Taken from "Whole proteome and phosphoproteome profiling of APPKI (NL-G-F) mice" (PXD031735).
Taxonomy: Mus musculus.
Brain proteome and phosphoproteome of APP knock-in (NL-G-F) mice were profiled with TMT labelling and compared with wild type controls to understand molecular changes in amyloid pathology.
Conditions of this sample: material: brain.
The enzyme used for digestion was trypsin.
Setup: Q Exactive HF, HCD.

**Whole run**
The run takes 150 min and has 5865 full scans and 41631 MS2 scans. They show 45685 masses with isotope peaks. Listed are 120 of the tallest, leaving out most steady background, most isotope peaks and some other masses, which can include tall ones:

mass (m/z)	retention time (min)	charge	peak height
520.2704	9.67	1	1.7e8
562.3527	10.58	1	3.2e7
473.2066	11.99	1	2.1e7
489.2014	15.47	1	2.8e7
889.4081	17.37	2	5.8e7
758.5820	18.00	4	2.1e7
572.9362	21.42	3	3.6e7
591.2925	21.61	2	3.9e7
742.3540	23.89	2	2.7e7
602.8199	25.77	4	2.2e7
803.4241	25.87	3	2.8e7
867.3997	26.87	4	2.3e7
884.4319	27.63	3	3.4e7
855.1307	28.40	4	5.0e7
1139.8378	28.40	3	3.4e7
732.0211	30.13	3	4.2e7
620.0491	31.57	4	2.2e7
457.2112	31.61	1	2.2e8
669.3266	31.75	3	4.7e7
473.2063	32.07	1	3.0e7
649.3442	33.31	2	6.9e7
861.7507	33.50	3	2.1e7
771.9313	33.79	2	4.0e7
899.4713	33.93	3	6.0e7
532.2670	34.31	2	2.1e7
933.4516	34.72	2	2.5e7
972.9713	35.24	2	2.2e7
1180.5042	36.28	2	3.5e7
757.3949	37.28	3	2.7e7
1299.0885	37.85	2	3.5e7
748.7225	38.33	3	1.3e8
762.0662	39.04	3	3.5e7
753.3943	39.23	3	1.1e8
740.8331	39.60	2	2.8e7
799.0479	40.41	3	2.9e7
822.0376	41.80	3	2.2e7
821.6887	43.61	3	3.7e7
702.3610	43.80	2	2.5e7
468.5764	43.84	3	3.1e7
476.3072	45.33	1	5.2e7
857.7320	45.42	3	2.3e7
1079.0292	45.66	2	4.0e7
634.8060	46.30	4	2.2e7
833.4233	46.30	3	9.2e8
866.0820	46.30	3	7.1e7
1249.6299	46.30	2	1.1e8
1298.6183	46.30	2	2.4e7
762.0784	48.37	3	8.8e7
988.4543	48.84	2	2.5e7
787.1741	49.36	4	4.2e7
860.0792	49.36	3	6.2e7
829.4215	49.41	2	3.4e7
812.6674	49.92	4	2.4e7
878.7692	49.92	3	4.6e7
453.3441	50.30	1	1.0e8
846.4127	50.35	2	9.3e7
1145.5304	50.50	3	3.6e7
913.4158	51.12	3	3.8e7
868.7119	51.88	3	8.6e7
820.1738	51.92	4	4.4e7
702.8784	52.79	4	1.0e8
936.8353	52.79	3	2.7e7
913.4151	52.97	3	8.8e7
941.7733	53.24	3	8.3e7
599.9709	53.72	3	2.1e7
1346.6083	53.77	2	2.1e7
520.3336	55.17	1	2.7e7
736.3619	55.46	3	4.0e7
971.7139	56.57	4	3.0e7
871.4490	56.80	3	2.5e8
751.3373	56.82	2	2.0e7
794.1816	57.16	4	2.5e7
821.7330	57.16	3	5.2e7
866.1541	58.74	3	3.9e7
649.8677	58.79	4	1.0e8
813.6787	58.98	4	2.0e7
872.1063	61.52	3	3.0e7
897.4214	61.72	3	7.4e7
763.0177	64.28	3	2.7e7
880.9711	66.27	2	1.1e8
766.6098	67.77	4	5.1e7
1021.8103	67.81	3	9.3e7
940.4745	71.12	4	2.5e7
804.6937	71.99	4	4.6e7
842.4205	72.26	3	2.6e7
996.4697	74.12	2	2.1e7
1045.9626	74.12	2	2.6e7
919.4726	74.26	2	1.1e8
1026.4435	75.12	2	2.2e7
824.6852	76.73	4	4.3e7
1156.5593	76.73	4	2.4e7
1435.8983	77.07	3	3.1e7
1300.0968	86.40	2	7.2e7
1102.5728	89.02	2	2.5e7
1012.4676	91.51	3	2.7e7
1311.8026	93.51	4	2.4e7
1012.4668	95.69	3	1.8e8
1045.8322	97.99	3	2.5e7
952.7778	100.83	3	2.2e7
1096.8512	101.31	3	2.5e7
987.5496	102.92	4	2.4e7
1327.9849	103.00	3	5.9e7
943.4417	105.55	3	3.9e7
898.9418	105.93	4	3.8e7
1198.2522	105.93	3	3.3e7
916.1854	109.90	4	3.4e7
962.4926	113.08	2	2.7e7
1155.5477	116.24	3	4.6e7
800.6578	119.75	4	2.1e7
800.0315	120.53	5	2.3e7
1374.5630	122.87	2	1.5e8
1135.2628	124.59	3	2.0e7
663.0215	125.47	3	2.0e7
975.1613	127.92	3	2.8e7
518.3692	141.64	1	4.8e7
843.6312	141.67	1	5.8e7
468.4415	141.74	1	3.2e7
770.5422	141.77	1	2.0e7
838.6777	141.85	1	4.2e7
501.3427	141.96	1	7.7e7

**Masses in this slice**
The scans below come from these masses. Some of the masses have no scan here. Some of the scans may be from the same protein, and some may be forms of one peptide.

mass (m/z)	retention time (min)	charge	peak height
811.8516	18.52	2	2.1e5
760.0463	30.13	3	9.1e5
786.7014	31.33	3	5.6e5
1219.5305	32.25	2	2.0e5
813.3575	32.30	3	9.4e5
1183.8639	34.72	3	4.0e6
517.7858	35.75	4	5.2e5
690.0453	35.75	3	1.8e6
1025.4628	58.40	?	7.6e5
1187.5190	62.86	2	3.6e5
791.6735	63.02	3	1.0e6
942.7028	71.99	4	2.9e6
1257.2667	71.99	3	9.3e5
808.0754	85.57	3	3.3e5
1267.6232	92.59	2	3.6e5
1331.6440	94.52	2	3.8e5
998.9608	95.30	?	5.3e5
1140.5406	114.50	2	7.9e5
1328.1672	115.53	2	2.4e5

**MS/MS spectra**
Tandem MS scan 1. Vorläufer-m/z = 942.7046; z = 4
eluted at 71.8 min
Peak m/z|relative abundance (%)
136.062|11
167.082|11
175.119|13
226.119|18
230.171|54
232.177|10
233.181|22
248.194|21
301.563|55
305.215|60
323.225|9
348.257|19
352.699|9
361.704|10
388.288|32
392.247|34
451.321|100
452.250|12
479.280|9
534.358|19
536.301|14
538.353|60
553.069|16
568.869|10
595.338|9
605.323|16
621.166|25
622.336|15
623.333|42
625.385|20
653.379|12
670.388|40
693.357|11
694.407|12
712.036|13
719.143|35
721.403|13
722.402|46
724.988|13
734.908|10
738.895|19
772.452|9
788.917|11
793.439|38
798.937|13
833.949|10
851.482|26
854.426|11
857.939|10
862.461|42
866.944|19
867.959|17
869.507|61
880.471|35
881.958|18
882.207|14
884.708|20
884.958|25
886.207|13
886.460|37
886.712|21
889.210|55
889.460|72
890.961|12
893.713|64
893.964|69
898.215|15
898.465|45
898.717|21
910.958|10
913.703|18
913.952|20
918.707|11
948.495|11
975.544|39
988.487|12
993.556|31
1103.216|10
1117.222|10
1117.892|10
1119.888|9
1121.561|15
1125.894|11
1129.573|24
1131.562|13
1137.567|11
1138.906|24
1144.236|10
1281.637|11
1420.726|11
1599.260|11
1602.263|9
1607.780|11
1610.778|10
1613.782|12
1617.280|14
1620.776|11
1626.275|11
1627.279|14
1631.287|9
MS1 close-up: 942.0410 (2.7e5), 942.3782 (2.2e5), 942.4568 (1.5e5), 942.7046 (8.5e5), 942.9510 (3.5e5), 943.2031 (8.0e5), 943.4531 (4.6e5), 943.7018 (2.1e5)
Peak identities:
451.321 → y1
869.507 → y5
305.215 → whole tag
538.353 → y2
722.402 → b5
623.333 → b4
862.461 → b7-H2O
670.388 → y9(2+)
975.544 → b8-H2O
793.439 → b6
880.471 → b7
392.247 → b1
993.556 → b8
625.385 → y3
866.944 → b15-H3PO4(2+)
605.323 → b4-H2O
536.301 → b3
798.937 → y11(2+)
694.407 → a5
1420.726 → b12
788.917 → b13(2+)
734.908 → y10(2+)
479.280 → b2
772.452 → y4
595.338 → a4
Likeliest peptide: [TMTpro]-SSGSVASLPQSDRSS[Phospho]SSS[Phospho]QESLNRPFSSK[TMTpro] - doubtful, 30%; else [TMTpro]-SSGSVASLPQSDRS[Phospho]SSSS[Phospho]QESLNRPFSSK[TMTpro] - doubtful, 20%; else [TMTpro]-SSGSVASLPQSDRSS[Phospho]S[Phospho]SSQESLNRPFSSK[TMTpro] - doubtful, 15%; else [TMTpro]-SSGSVASLPQSDRSS[Phospho]SS[Phospho]SQESLNRPFSSK[TMTpro] - doubtful, 10%

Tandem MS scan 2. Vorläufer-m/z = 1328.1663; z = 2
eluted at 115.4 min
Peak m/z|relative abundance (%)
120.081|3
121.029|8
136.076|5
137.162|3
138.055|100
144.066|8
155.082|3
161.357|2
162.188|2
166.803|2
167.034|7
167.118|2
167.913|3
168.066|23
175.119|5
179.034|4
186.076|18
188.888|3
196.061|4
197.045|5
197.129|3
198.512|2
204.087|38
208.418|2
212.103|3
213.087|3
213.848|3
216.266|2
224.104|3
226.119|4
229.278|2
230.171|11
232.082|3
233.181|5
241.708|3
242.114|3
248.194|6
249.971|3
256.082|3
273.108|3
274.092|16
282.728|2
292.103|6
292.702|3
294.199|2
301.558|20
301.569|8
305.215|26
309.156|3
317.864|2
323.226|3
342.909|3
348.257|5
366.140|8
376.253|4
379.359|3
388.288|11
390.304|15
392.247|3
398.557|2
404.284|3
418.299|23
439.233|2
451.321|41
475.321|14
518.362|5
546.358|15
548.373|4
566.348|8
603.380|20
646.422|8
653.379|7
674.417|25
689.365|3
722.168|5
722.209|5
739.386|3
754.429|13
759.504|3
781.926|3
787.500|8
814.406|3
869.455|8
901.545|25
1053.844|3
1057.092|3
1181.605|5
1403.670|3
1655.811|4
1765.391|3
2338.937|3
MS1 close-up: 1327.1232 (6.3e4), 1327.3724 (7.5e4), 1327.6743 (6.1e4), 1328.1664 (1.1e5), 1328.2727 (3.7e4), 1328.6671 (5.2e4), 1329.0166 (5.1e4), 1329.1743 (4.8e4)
Peak identities:
451.321 → y1
305.215 → whole tag
674.417 → b5
901.545 → b7
418.299 → b1
603.380 → b4
390.304 → a1
546.358 → b3
475.321 → b2
754.429 → y4
566.348 → y2
787.500 → b6
869.455 → y5
646.422 → a5
653.379 → y3
518.362 → a3
136.076 → immonium Y
1655.811 → y13-H3PO4
224.104 → internal PGS-H2O
759.504 → a6
242.114 → internal PGS
Likeliest peptide: [TMTpro]-LGAGALNPGSYAS[Phospho]LEDTSDK[TMTpro] at M+1 - tentative, 50%; else [TMTpro]-LGAGALNPGS[Phospho]YASLEDTSDK[TMTpro] at M+1 - tentative, 45%

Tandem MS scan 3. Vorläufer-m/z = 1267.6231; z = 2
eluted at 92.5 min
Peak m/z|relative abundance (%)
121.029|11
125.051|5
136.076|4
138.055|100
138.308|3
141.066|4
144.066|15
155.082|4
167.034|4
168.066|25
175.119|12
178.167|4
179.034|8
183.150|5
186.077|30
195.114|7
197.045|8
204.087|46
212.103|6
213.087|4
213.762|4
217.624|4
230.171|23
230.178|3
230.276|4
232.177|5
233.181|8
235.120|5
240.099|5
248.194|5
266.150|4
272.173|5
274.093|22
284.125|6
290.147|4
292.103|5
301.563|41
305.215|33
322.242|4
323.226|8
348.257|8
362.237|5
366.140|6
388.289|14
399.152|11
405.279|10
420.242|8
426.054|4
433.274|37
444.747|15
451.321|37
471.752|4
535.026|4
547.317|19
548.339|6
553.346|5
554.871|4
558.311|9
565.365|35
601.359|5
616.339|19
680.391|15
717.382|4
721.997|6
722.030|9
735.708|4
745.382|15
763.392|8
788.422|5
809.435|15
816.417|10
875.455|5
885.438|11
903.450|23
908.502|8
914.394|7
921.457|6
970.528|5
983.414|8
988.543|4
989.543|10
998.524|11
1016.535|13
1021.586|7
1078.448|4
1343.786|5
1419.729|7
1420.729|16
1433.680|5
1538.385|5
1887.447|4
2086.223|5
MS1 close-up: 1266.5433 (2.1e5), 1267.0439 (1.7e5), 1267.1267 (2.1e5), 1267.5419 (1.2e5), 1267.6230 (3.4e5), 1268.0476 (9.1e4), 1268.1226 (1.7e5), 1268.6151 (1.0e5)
Peak identities:
433.274 → b1
451.321 → y1
565.365 → y2
305.215 → whole tag
903.450 → b6-H3PO4
616.339 → b3-H3PO4
547.317 → b2
1420.729 → y10 iso1
745.382 → b4-H3PO4
680.391 → y3
809.435 → y4
1016.535 → b7-H3PO4
399.152 → internal PGED
816.417 → b5-H3PO4
405.279 → a1
908.502 → y5
983.414 → b6-H2O
1021.586 → y6
1419.729 → y10
914.394 → b5
284.125 → internal PGE
548.339 → y2-NH3
Likeliest peptide: [TMTpro]-QNS[Phospho]EASLPGEDIVEDNK[TMTpro] at M+1 - confident, 98%

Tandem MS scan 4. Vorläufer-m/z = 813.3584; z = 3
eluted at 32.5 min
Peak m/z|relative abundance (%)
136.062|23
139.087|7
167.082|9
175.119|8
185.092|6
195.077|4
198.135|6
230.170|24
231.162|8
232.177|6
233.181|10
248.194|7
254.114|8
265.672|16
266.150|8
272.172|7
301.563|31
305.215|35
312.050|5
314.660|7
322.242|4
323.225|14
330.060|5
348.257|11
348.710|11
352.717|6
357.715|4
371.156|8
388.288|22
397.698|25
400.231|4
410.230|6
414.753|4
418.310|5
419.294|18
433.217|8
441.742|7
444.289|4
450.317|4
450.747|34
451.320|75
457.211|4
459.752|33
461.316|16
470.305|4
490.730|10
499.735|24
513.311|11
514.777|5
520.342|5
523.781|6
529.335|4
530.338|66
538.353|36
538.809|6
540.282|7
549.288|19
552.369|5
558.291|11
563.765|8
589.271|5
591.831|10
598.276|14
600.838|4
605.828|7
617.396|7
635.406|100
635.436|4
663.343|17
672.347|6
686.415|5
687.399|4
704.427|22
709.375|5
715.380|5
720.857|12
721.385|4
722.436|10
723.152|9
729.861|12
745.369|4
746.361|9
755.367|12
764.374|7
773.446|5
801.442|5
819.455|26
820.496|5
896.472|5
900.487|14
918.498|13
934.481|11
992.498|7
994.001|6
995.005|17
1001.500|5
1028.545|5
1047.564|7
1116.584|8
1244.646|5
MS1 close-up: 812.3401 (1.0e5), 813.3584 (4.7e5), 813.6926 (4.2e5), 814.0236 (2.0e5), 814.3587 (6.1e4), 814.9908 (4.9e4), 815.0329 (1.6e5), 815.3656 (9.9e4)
Peak identities:
635.406 → y3
451.320 → y1
530.338 → b2-H3PO4
538.353 → y2
305.215 → whole tag
450.747 → b6-H3PO4(2+)
819.455 → y5-H3PO4
397.698 → b4-H2O(2+)
499.735 → b6(2+)
704.427 → y4-H3PO4
461.316 → b1
265.672 → b2-H3PO4(2+)
900.487 → b6-H3PO4
598.276 → b8-H3PO4(2+)
934.481 → y6-H3PO4
490.730 → b6-H2O(2+)
167.082 → internal PS-H2O
231.162 → b1(2+)
563.765 → b7(2+)
433.217 → b5-H2O(2+)
371.156 → internal PSAD
314.660 → b2(2+)
1047.564 → y7-H3PO4
617.396 → y3-H2O
352.717 → y4-H3PO4(2+)
185.092 → internal PS
410.230 → y5-H3PO4(2+)
1028.545 → b7-H3PO4
520.342 → y2-H2O
514.777 → b7-H3PO4(2+)
357.715 → b4-H3PO4(2+)
Likeliest peptide: [TMTpro]-RS[Phospho]PSADQS[Phospho]LDDS[Phospho]PSK[TMTpro] - confident, 99%

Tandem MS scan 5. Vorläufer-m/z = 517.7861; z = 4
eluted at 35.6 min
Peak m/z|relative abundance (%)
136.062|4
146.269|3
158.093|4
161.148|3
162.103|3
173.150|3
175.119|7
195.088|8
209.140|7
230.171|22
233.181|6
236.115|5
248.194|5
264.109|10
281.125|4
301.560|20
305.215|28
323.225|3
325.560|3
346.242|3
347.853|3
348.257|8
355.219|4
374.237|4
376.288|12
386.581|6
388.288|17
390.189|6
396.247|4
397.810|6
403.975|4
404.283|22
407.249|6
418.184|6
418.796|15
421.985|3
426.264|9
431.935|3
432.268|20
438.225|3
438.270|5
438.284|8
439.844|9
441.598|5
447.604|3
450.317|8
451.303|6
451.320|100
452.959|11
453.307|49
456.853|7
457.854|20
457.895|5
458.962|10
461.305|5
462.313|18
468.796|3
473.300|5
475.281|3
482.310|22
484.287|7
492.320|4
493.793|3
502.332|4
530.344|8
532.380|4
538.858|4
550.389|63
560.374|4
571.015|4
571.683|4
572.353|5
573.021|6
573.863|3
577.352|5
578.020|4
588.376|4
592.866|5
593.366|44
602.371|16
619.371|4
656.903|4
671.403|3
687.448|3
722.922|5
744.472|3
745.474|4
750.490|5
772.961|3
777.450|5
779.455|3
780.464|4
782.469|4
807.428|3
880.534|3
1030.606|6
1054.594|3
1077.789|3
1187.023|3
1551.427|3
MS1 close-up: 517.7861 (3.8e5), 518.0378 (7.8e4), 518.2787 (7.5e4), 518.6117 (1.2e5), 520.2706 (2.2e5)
Peak identities:
451.320 → y1
550.389 → y2
453.307 → b3-H3PO4(2+)
305.215 → whole tag
404.283 → b1
418.796 → b2(2+)
376.288 → a1
530.344 → b5-H3PO4(2+)
484.287 → y7-H3PO4(2+)
407.249 → y5-H3PO4(2+)
532.380 → y2-H2O
687.448 → y3
744.472 → y4
Likeliest peptide: [TMTpro]-VK[TMTpro]S[Phospho]PGS[Phospho]GHVK[TMTpro] - confident, 99%

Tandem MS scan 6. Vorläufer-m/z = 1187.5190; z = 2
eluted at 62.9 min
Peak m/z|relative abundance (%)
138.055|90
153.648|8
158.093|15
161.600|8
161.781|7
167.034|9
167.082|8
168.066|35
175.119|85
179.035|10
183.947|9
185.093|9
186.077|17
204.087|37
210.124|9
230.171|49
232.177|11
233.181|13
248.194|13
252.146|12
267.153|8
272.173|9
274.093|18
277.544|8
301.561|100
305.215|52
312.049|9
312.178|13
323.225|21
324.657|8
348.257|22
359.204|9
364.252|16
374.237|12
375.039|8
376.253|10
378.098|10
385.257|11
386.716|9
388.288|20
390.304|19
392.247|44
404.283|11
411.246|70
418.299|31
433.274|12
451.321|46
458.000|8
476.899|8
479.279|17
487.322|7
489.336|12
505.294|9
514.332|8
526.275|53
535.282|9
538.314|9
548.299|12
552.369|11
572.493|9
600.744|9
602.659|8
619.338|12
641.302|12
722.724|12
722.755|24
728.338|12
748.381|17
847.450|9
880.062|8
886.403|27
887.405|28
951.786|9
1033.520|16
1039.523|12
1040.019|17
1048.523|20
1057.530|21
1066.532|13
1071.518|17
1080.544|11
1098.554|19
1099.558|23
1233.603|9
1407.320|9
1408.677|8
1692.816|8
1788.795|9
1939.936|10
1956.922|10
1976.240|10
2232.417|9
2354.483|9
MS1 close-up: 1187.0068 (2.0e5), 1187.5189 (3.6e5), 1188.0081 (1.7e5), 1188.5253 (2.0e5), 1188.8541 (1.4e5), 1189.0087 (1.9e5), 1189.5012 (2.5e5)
Peak identities:
175.119 → y1
411.246 → y3
526.275 → y4
305.215 → whole tag
392.247 → b1
887.405 → y8 iso1
886.403 → y8
1099.558 → y10 iso1
1098.554 → y10
479.279 → b2
364.252 → a1
158.093 → y1-NH3
312.178 → y2
548.299 → b3-H3PO4
641.302 → y5
728.338 → y6
1080.544 → y10-H2O
Likeliest peptide: [TMTpro]-SSS[Phospho]M[Oxidation]S[Phospho]SIDLVSASDDVHR at M+1 - tentative, 45%; else [TMTpro]-SSS[Phospho]M[Oxidation]SS[Phospho]IDLVSASDDVHR at M+1 - doubtful, 35%; else [TMTpro]-SSSM[Oxidation]S[Phospho]S[Phospho]IDLVSASDDVHR at M+1 - doubtful, 5%

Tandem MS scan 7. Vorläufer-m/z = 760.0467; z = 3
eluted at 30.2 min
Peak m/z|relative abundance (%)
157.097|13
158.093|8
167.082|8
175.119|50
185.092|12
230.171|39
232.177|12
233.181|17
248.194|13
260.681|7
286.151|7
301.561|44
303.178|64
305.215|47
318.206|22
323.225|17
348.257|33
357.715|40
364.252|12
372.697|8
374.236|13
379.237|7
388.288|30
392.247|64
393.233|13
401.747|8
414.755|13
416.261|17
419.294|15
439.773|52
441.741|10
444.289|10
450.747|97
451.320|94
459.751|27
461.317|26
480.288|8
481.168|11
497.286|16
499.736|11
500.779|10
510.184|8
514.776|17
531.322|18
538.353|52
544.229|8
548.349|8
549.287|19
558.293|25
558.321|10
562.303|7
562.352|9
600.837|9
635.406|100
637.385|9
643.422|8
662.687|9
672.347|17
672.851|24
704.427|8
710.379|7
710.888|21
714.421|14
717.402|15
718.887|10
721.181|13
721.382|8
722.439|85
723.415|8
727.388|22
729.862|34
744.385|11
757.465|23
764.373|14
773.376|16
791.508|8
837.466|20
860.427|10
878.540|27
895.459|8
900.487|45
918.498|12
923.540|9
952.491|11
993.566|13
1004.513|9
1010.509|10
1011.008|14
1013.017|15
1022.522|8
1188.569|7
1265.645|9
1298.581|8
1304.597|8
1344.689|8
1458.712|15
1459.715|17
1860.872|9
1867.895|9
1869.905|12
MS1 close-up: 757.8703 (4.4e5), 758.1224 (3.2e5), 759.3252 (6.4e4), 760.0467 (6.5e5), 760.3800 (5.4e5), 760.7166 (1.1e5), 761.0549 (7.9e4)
Against scan 4, this peptide measures about 159.94 Da lighter. Shared peaks include scan 4's b1, b6(2+), y1, y2 and y3.
Peak identities:
635.406 → y3
450.747 → b6-H3PO4(2+)
451.320 → y1
722.439 → y4
538.353 → y2
305.215 → whole tag
900.487 → b6-H3PO4
357.715 → b4-H3PO4(2+)
729.862 → b11-H3PO4(2+)
461.317 → b1
558.293 → b8-H3PO4(2+)
672.851 → b10-H3PO4(2+) iso1
727.388 → precursor-H3PO4(3+)
318.206 → y3(2+)
837.466 → y5
531.322 → b2-NH3
672.347 → b10-H3PO4(2+)
514.776 → b7-H3PO4(2+)
1459.715 → b11-H3PO4 iso1
773.376 → b12-H3PO4(2+)
1458.712 → b11-H3PO4
714.421 → b4-H3PO4
157.097 → internal SP-CO
393.233 → b5-H3PO4(2+)
185.092 → internal SP
499.736 → b6(2+)
952.491 → y6
860.427 → y14-H3PO4(2+)
167.082 → internal SP-H2O
704.427 → y4-H2O
548.349 → b2
Likeliest peptide: [TMTpro]-RSPS[Phospho]ADQSLDDSPSK[TMTpro] - confident, 99%

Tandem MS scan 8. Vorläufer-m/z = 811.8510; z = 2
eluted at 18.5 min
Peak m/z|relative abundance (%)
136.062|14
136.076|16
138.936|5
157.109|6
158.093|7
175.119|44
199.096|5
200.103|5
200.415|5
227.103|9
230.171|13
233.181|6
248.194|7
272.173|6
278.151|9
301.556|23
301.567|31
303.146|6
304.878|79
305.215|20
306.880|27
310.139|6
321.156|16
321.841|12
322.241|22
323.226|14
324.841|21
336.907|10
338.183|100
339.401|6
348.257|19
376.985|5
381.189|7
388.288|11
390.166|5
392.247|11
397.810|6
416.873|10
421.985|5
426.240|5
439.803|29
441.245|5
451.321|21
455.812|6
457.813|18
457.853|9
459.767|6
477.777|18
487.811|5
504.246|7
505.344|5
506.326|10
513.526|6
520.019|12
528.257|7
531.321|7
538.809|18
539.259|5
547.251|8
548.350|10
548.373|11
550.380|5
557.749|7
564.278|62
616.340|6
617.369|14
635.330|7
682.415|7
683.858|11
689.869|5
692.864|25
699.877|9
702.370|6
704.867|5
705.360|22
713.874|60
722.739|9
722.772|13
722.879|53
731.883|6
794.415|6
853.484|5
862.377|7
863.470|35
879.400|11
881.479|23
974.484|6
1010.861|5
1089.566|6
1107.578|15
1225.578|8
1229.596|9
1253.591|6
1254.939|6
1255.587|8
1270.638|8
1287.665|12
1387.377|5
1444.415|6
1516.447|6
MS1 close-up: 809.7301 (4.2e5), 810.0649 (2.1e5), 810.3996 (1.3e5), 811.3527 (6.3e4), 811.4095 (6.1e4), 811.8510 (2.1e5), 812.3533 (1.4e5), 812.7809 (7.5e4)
Peak identities:
338.183 → y2
564.278 → y4
175.119 → y1
305.215 → whole tag
321.156 → y2-NH3
136.076 → immonium Y
617.369 → b3-H3PO4
392.247 → b1
548.350 → b2
547.251 → y4-NH3
531.321 → b2-NH3
158.093 → y1-NH3
157.109 → y1-H2O
390.166 → internal PEY
Likeliest peptide: [TMTpro]-SRS[Phospho]YT[Phospho]PEYR - tentative, 45%; else [TMTpro]-SRSY[Phospho]T[Phospho]PEYR - doubtful, 25%; else [TMTpro]-SRS[Phospho]Y[Phospho]TPEYR - doubtful, 15%

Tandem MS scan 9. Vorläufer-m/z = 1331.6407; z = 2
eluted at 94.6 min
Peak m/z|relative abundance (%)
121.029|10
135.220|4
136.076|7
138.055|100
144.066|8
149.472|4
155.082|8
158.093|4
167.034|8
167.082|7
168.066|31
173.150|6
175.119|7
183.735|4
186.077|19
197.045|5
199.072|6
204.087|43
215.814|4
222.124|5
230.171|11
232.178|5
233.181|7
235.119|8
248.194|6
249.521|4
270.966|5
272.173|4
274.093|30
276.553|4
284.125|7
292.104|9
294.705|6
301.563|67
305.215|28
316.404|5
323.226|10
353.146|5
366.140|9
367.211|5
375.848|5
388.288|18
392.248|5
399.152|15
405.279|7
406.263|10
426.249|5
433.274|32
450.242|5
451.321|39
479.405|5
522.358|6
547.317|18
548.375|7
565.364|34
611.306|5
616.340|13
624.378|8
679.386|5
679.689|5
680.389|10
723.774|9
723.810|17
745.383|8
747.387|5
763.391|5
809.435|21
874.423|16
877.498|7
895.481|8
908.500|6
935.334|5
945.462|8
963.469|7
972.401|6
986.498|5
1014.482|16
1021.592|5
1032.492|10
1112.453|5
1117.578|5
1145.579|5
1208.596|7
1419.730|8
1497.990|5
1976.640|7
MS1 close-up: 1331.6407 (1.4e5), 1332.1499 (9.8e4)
Peak identities:
451.321 → y1
565.364 → y2
433.274 → b1
305.215 → whole tag
809.435 → y4
547.317 → b2
874.423 → b5-H3PO4
399.152 → internal PGED
616.340 → b3-H3PO4
1032.492 → b7-H3PO4
680.389 → y3
745.383 → b4-H3PO4
1419.730 → y10
945.462 → b6-H3PO4
405.279 → a1
284.125 → internal PGE
908.500 → y5
972.401 → b5
1112.453 → b7-H2O
1145.579 → b8-H3PO4
1021.592 → y6
611.306 → internal PGEDIV
Likeliest peptide: [TMTpro]-QNS[Phospho]EEASLPGEDIVEDNK[TMTpro] - confident, 98%

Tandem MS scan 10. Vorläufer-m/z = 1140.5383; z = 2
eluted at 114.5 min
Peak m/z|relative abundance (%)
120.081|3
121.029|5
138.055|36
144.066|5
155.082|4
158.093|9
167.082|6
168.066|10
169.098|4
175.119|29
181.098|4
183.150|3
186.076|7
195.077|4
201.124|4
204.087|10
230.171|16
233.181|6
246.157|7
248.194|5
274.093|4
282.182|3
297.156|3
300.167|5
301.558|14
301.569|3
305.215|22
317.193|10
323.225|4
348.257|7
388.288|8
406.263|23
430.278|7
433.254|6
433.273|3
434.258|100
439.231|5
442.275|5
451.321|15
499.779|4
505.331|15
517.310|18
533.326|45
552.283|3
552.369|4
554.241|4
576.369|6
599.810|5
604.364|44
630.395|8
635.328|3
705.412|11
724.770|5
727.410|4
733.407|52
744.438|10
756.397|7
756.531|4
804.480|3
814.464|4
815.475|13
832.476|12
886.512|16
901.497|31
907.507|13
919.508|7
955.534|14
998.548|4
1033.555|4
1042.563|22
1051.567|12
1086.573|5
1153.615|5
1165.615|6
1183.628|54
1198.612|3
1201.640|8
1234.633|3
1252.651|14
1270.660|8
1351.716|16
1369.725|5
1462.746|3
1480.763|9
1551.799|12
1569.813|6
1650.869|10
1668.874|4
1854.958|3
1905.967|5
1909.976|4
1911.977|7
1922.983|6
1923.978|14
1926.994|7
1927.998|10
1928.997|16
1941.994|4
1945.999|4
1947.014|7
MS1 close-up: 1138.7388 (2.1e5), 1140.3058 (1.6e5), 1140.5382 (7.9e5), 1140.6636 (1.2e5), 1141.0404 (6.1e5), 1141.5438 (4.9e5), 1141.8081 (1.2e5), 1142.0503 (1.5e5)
Peak identities:
434.258 → b1
1183.628 → y12-H3PO4
733.407 → b4
533.326 → b2
604.364 → b3
901.497 → b6-H3PO4
175.119 → y1
406.263 → a1
305.215 → whole tag
517.310 → y5
886.512 → y9
505.331 → a2
955.534 → y10-H3PO4
815.475 → y8
832.476 → b5
705.412 → a4
744.438 → y7
317.193 → y3
158.093 → y1-NH3
630.395 → y6
246.157 → y2
430.278 → y4
576.369 → a3
300.167 → y3-NH3
1086.573 → y11-H3PO4
201.124 → internal IS
727.410 → y7-NH3
814.464 → b5-H2O
998.548 → b7-H3PO4
804.480 → a5
Likeliest peptide: [TMTpro]-EVAEVS[Phospho]PMS[Phospho]AANISIAAR - confident, 99%

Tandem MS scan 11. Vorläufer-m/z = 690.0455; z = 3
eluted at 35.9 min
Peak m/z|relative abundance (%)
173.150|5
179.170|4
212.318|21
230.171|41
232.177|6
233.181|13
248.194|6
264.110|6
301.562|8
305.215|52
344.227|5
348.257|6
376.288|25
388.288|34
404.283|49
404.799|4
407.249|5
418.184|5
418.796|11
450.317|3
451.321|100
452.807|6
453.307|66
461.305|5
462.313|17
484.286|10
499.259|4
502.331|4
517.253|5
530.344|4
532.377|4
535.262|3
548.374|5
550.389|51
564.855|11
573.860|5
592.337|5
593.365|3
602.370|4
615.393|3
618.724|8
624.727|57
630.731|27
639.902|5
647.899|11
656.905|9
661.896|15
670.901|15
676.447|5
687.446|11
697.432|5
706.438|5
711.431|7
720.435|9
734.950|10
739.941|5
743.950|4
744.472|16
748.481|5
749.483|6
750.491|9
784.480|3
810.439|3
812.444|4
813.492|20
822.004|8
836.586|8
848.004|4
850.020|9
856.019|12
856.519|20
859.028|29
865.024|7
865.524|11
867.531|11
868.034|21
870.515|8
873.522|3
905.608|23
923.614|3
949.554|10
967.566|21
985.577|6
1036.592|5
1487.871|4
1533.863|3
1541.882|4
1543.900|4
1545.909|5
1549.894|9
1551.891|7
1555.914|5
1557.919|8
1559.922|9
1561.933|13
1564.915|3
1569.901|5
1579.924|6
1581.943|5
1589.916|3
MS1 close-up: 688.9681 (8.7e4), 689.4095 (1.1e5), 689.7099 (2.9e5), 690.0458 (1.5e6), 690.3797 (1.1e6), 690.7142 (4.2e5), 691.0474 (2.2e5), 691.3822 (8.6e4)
The same neutral mass as scan 5, in a different charge state and at about the same time. The peaks in common include scan 5's b1, b2(2+), y1, y2, y3 and y4.
Peak identities:
451.321 → y1
453.307 → b3-H3PO4(2+)
305.215 → whole tag
550.389 → y2
404.283 → b1
376.288 → a1
905.608 → b3-H3PO4
967.566 → y7-H3PO4
813.492 → y5-H3PO4
744.472 → y4
418.796 → b2(2+)
687.446 → y3
484.286 → y7-H3PO4(2+)
870.515 → y6-H3PO4
836.586 → b2
985.577 → b3-H2O
407.249 → y5-H3PO4(2+)
344.227 → y3(2+)
532.377 → y2-H2O
530.344 → b5-H3PO4(2+)
Likeliest peptide: [TMTpro]-VK[TMTpro]S[Phospho]PGS[Phospho]GHVK[TMTpro] - confident, 99%

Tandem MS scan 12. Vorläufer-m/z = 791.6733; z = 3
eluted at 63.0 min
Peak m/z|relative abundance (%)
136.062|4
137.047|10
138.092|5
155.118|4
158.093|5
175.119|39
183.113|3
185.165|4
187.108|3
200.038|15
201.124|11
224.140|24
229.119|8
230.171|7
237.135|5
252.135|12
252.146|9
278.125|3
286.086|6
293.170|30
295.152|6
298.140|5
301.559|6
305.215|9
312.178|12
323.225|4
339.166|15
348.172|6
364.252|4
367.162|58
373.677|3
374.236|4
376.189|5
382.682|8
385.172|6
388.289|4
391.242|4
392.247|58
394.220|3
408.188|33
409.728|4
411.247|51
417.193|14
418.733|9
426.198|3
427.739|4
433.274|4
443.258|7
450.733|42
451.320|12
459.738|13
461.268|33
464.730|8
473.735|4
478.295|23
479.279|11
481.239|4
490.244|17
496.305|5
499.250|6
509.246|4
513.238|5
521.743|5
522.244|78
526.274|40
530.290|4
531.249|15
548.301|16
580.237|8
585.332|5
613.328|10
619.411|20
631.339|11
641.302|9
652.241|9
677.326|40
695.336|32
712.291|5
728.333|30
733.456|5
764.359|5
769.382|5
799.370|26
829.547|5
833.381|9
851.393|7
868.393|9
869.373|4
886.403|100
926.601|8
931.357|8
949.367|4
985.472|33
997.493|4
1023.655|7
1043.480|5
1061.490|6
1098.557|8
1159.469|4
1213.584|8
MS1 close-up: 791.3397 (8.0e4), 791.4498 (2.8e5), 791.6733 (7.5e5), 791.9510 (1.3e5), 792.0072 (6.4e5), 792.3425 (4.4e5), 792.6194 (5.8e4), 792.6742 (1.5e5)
Peak identities:
886.403 → y8
392.247 → b1
411.247 → y3
526.274 → y4
175.119 → y1
461.268 → b2-H2O
985.472 → y9
695.336 → b4-H3PO4
728.333 → y6
799.370 → y7
548.301 → b3-H3PO4
312.178 → y2
201.124 → internal ID-CO
479.279 → b2
305.215 → whole tag
868.393 → y8-H2O
641.302 → y5
1098.557 → y10
229.119 → internal ID
1213.584 → y11
295.152 → y2-NH3
237.135 → internal VH
158.093 → y1-NH3
949.367 → b6-H3PO4
869.373 → y8-NH3
364.252 → a1
509.246 → y4-NH3
187.108 → internal VS
394.220 → y3-NH3
Likeliest peptide: [TMTpro]-SSS[Phospho]M[Oxidation]SS[Phospho]IDLVSASDDVHR - tentative, 50%; else [TMTpro]-SSS[Phospho]M[Oxidation]S[Phospho]SIDLVSASDDVHR - tentative, 40%; else [TMTpro]-SSSM[Oxidation]S[Phospho]S[Phospho]IDLVSASDDVHR - doubtful, 5%

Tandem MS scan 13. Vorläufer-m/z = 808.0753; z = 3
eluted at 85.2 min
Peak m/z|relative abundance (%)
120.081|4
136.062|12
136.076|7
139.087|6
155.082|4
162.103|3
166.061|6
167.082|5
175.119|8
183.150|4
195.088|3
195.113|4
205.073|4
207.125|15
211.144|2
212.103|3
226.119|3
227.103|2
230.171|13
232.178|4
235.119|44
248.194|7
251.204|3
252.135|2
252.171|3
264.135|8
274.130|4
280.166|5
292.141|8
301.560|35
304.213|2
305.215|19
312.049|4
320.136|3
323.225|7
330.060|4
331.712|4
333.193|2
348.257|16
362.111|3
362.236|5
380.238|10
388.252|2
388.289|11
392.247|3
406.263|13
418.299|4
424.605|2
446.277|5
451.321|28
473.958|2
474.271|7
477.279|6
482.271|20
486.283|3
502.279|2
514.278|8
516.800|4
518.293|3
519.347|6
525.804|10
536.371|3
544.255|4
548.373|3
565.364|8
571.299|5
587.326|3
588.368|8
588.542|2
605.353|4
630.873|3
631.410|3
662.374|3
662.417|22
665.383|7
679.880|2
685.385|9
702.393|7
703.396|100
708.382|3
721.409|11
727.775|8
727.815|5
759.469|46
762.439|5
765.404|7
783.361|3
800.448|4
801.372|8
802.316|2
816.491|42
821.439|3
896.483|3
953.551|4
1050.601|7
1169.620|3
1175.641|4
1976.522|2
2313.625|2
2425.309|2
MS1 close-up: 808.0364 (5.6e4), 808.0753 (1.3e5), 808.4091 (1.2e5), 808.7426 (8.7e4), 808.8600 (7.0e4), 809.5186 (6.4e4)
Peak identities:
703.396 → b4-H3PO4
759.469 → y4
235.119 → internal PH
816.491 → y5
451.321 → y1
662.417 → y3
305.215 → whole tag
207.125 → internal PH-CO
406.263 → b1
380.238 → y4(2+)
525.804 → y7(2+)
292.141 → internal PHG
801.372 → b4
565.364 → y2
588.368 → b3-H3PO4
665.383 → y10-H3PO4(2+)
1050.601 → y7
519.347 → b2
477.279 → y6(2+)
762.439 → y12-H3PO4(2+)
800.448 → b5-H3PO4
953.551 → y6
155.082 → internal GP
183.150 → internal PL-CO
195.113 → internal PP
331.712 → y3(2+)
362.111 → internal PPS[Phospho]
195.088 → internal HG
783.361 → b4-H2O
630.873 → y9(2+)
212.103 → internal PN
252.135 → internal GPP
502.279 → internal PLPHG
211.144 → internal PL
Likeliest peptide: [TMTpro]-TLS[Phospho]DPPS[Phospho]PLPHGPPNK[TMTpro] - confident, 99%

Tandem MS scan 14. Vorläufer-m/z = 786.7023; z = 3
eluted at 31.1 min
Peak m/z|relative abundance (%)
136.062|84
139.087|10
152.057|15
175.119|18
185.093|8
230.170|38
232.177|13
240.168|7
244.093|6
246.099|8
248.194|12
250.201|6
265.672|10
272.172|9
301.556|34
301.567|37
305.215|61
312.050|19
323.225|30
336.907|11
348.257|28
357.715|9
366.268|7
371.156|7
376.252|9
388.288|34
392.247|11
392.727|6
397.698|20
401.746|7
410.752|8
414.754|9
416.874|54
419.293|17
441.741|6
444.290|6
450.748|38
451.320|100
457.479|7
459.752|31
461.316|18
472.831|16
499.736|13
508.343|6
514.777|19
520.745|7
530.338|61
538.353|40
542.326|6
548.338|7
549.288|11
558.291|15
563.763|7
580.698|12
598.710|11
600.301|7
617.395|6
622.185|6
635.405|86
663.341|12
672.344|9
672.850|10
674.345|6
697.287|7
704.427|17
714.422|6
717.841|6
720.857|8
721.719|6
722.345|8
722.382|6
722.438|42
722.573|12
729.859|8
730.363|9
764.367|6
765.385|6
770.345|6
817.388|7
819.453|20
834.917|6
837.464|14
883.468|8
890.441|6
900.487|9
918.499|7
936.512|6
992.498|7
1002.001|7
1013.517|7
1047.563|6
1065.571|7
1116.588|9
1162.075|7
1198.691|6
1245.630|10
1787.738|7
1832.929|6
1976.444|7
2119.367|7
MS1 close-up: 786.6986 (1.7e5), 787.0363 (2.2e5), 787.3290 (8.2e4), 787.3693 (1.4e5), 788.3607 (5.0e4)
Relative to scan 7, the neutral mass is about 79.97 Da heavier. Recurring here: scan 7's b1, b6(2+), y1, y2 and y3.
Peak identities:
451.320 → y1
635.405 → y3
305.215 → whole tag
530.338 → b2-H3PO4
538.353 → y2
450.748 → b6-H3PO4(2+)
819.453 → y5-H3PO4
397.698 → b4-H2O(2+)
514.777 → b7-H3PO4(2+)
461.316 → b1
704.427 → y4-H3PO4
558.291 → b8-H3PO4(2+)
499.736 → b6(2+)
672.850 → b10-H3PO4(2+) iso1
265.672 → b2-H3PO4(2+)
672.344 → b10-H3PO4(2+)
900.487 → b6-H3PO4
730.363 → b11-H3PO4(2+) iso1
357.715 → b4-H3PO4(2+)
729.859 → b11-H3PO4(2+)
563.763 → b7(2+)
371.156 → internal PSAD
714.422 → b4-H3PO4
617.395 → y3-H2O
1047.563 → y7-H3PO4
Likeliest peptide: [TMTpro]-RS[Phospho]PSADQSLDDS[Phospho]PSK[TMTpro] - fairly confident, 85%; else [TMTpro]-RS[Phospho]PSADQS[Phospho]LDDSPSK[TMTpro] - doubtful, 10%

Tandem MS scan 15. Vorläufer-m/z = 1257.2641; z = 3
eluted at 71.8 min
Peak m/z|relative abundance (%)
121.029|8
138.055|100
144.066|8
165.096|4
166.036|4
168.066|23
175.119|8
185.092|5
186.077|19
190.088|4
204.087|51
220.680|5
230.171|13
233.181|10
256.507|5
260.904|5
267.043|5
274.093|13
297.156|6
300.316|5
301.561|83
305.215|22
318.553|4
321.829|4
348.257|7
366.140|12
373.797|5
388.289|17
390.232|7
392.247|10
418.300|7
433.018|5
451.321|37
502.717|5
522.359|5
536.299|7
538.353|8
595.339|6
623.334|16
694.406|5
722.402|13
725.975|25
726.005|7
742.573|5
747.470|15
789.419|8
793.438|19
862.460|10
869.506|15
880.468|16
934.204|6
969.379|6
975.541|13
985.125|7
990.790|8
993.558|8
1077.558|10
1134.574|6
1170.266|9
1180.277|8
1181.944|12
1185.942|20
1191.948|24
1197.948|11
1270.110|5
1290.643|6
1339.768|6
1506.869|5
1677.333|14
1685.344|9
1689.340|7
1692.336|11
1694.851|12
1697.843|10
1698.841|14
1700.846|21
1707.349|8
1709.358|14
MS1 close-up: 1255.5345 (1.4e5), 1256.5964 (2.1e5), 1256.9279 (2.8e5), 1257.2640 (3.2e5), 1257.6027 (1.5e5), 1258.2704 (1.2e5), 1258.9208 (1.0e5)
Peak identities:
451.321 → y1
305.215 → whole tag
793.438 → b6
880.468 → b7
623.334 → b4
869.506 → y5
722.402 → b5
975.541 → b8-H2O
392.247 → b1
862.460 → b7-H2O
538.353 → y2
993.558 → b8
536.299 → b3
595.339 → a4
1339.768 → y9
694.406 → a5
Likeliest peptide: [TMTpro]-SSGSVASLPQS[Phospho]DRS[Phospho]SSSSQESLNRPFSSK[TMTpro] at M+2 - doubtful, 10%; else [TMTpro]-SSGSVASLPQS[Phospho]DRSS[Phospho]SSSQESLNRPFSSK[TMTpro] at M+2 - doubtful, 5%; else [TMTpro]-SSGSVASLPQS[Phospho]DRSSS[Phospho]SSQESLNRPFSSK[TMTpro] at M+2 - doubtful, 5%; else [TMTpro]-SSGSVASLPQS[Phospho]DRSSSS[Phospho]SQESLNRPFSSK[TMTpro] at M+2 - doubtful, 5%

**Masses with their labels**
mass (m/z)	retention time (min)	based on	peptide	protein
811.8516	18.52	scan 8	[TMTpro]-SRS[Phospho]YT[Phospho]PEYR (site uncertain)	Tra2a
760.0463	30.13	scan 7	[TMTpro]-RSPS[Phospho]ADQSLDDSPSK[TMTpro]	Kcnq2 (or a close relative)
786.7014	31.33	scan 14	[TMTpro]-RS[Phospho]PSADQSLDDS[Phospho]PSK[TMTpro] (site uncertain)	Kcnq2 (or a close relative)
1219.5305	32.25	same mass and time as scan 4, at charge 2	[TMTpro]-RS[Phospho]PSADQS[Phospho]LDDS[Phospho]PSK[TMTpro]	Kcnq2 (or a close relative)
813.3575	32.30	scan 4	[TMTpro]-RS[Phospho]PSADQS[Phospho]LDDS[Phospho]PSK[TMTpro]	Kcnq2 (or a close relative)
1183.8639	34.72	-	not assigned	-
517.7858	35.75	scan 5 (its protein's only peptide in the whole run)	[TMTpro]-VK[TMTpro]S[Phospho]PGS[Phospho]GHVK[TMTpro]	Trim2 (rests on one peptide)
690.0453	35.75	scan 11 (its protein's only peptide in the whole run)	[TMTpro]-VK[TMTpro]S[Phospho]PGS[Phospho]GHVK[TMTpro]	Trim2 (rests on one peptide)
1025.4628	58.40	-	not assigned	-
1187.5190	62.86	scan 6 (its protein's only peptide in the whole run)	[TMTpro]-SSS[Phospho]M[Oxidation]S[Phospho]SIDLVSASDDVHR at M+1 (site uncertain)	Cert1 (rests on one peptide)
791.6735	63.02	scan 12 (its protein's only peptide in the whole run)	[TMTpro]-SSS[Phospho]M[Oxidation]SS[Phospho]IDLVSASDDVHR (site uncertain)	Cert1 (rests on one peptide)
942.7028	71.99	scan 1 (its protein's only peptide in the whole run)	[TMTpro]-SSGSVASLPQSDRSS[Phospho]SSS[Phospho]QESLNRPFSSK[TMTpro] (only a guess)	Clasp2, if the peptide is right (rests on one peptide)
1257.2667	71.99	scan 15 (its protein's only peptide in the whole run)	[TMTpro]-SSGSVASLPQS[Phospho]DRS[Phospho]SSSSQESLNRPFSSK[TMTpro] at M+2 (only a guess)	Clasp2, if the peptide is right (rests on one peptide)
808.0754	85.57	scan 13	[TMTpro]-TLS[Phospho]DPPS[Phospho]PLPHGPPNK[TMTpro]	Asap1
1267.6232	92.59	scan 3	[TMTpro]-QNS[Phospho]EASLPGEDIVEDNK[TMTpro] at M+1	a variant or close relative of Kcnq2
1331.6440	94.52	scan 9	[TMTpro]-QNS[Phospho]EEASLPGEDIVEDNK[TMTpro]	Kcnq2 (or a close relative)
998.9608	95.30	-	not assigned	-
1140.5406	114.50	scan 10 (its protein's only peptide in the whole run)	[TMTpro]-EVAEVS[Phospho]PMS[Phospho]AANISIAAR	Cacna1b (rests on one peptide)
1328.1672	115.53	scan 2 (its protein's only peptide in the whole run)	[TMTpro]-LGAGALNPGSYAS[Phospho]LEDTSDK[TMTpro] at M+1 (site uncertain)	Clasp2 (rests on one peptide)

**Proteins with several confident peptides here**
- Scans 3, 4, 7, 9 and 14: 3 peptides of Isoform 12 of Potassium voltage-gated channel subfamily KQT member 2 (Kcnq2, Q9Z351-12) or of its close relatives.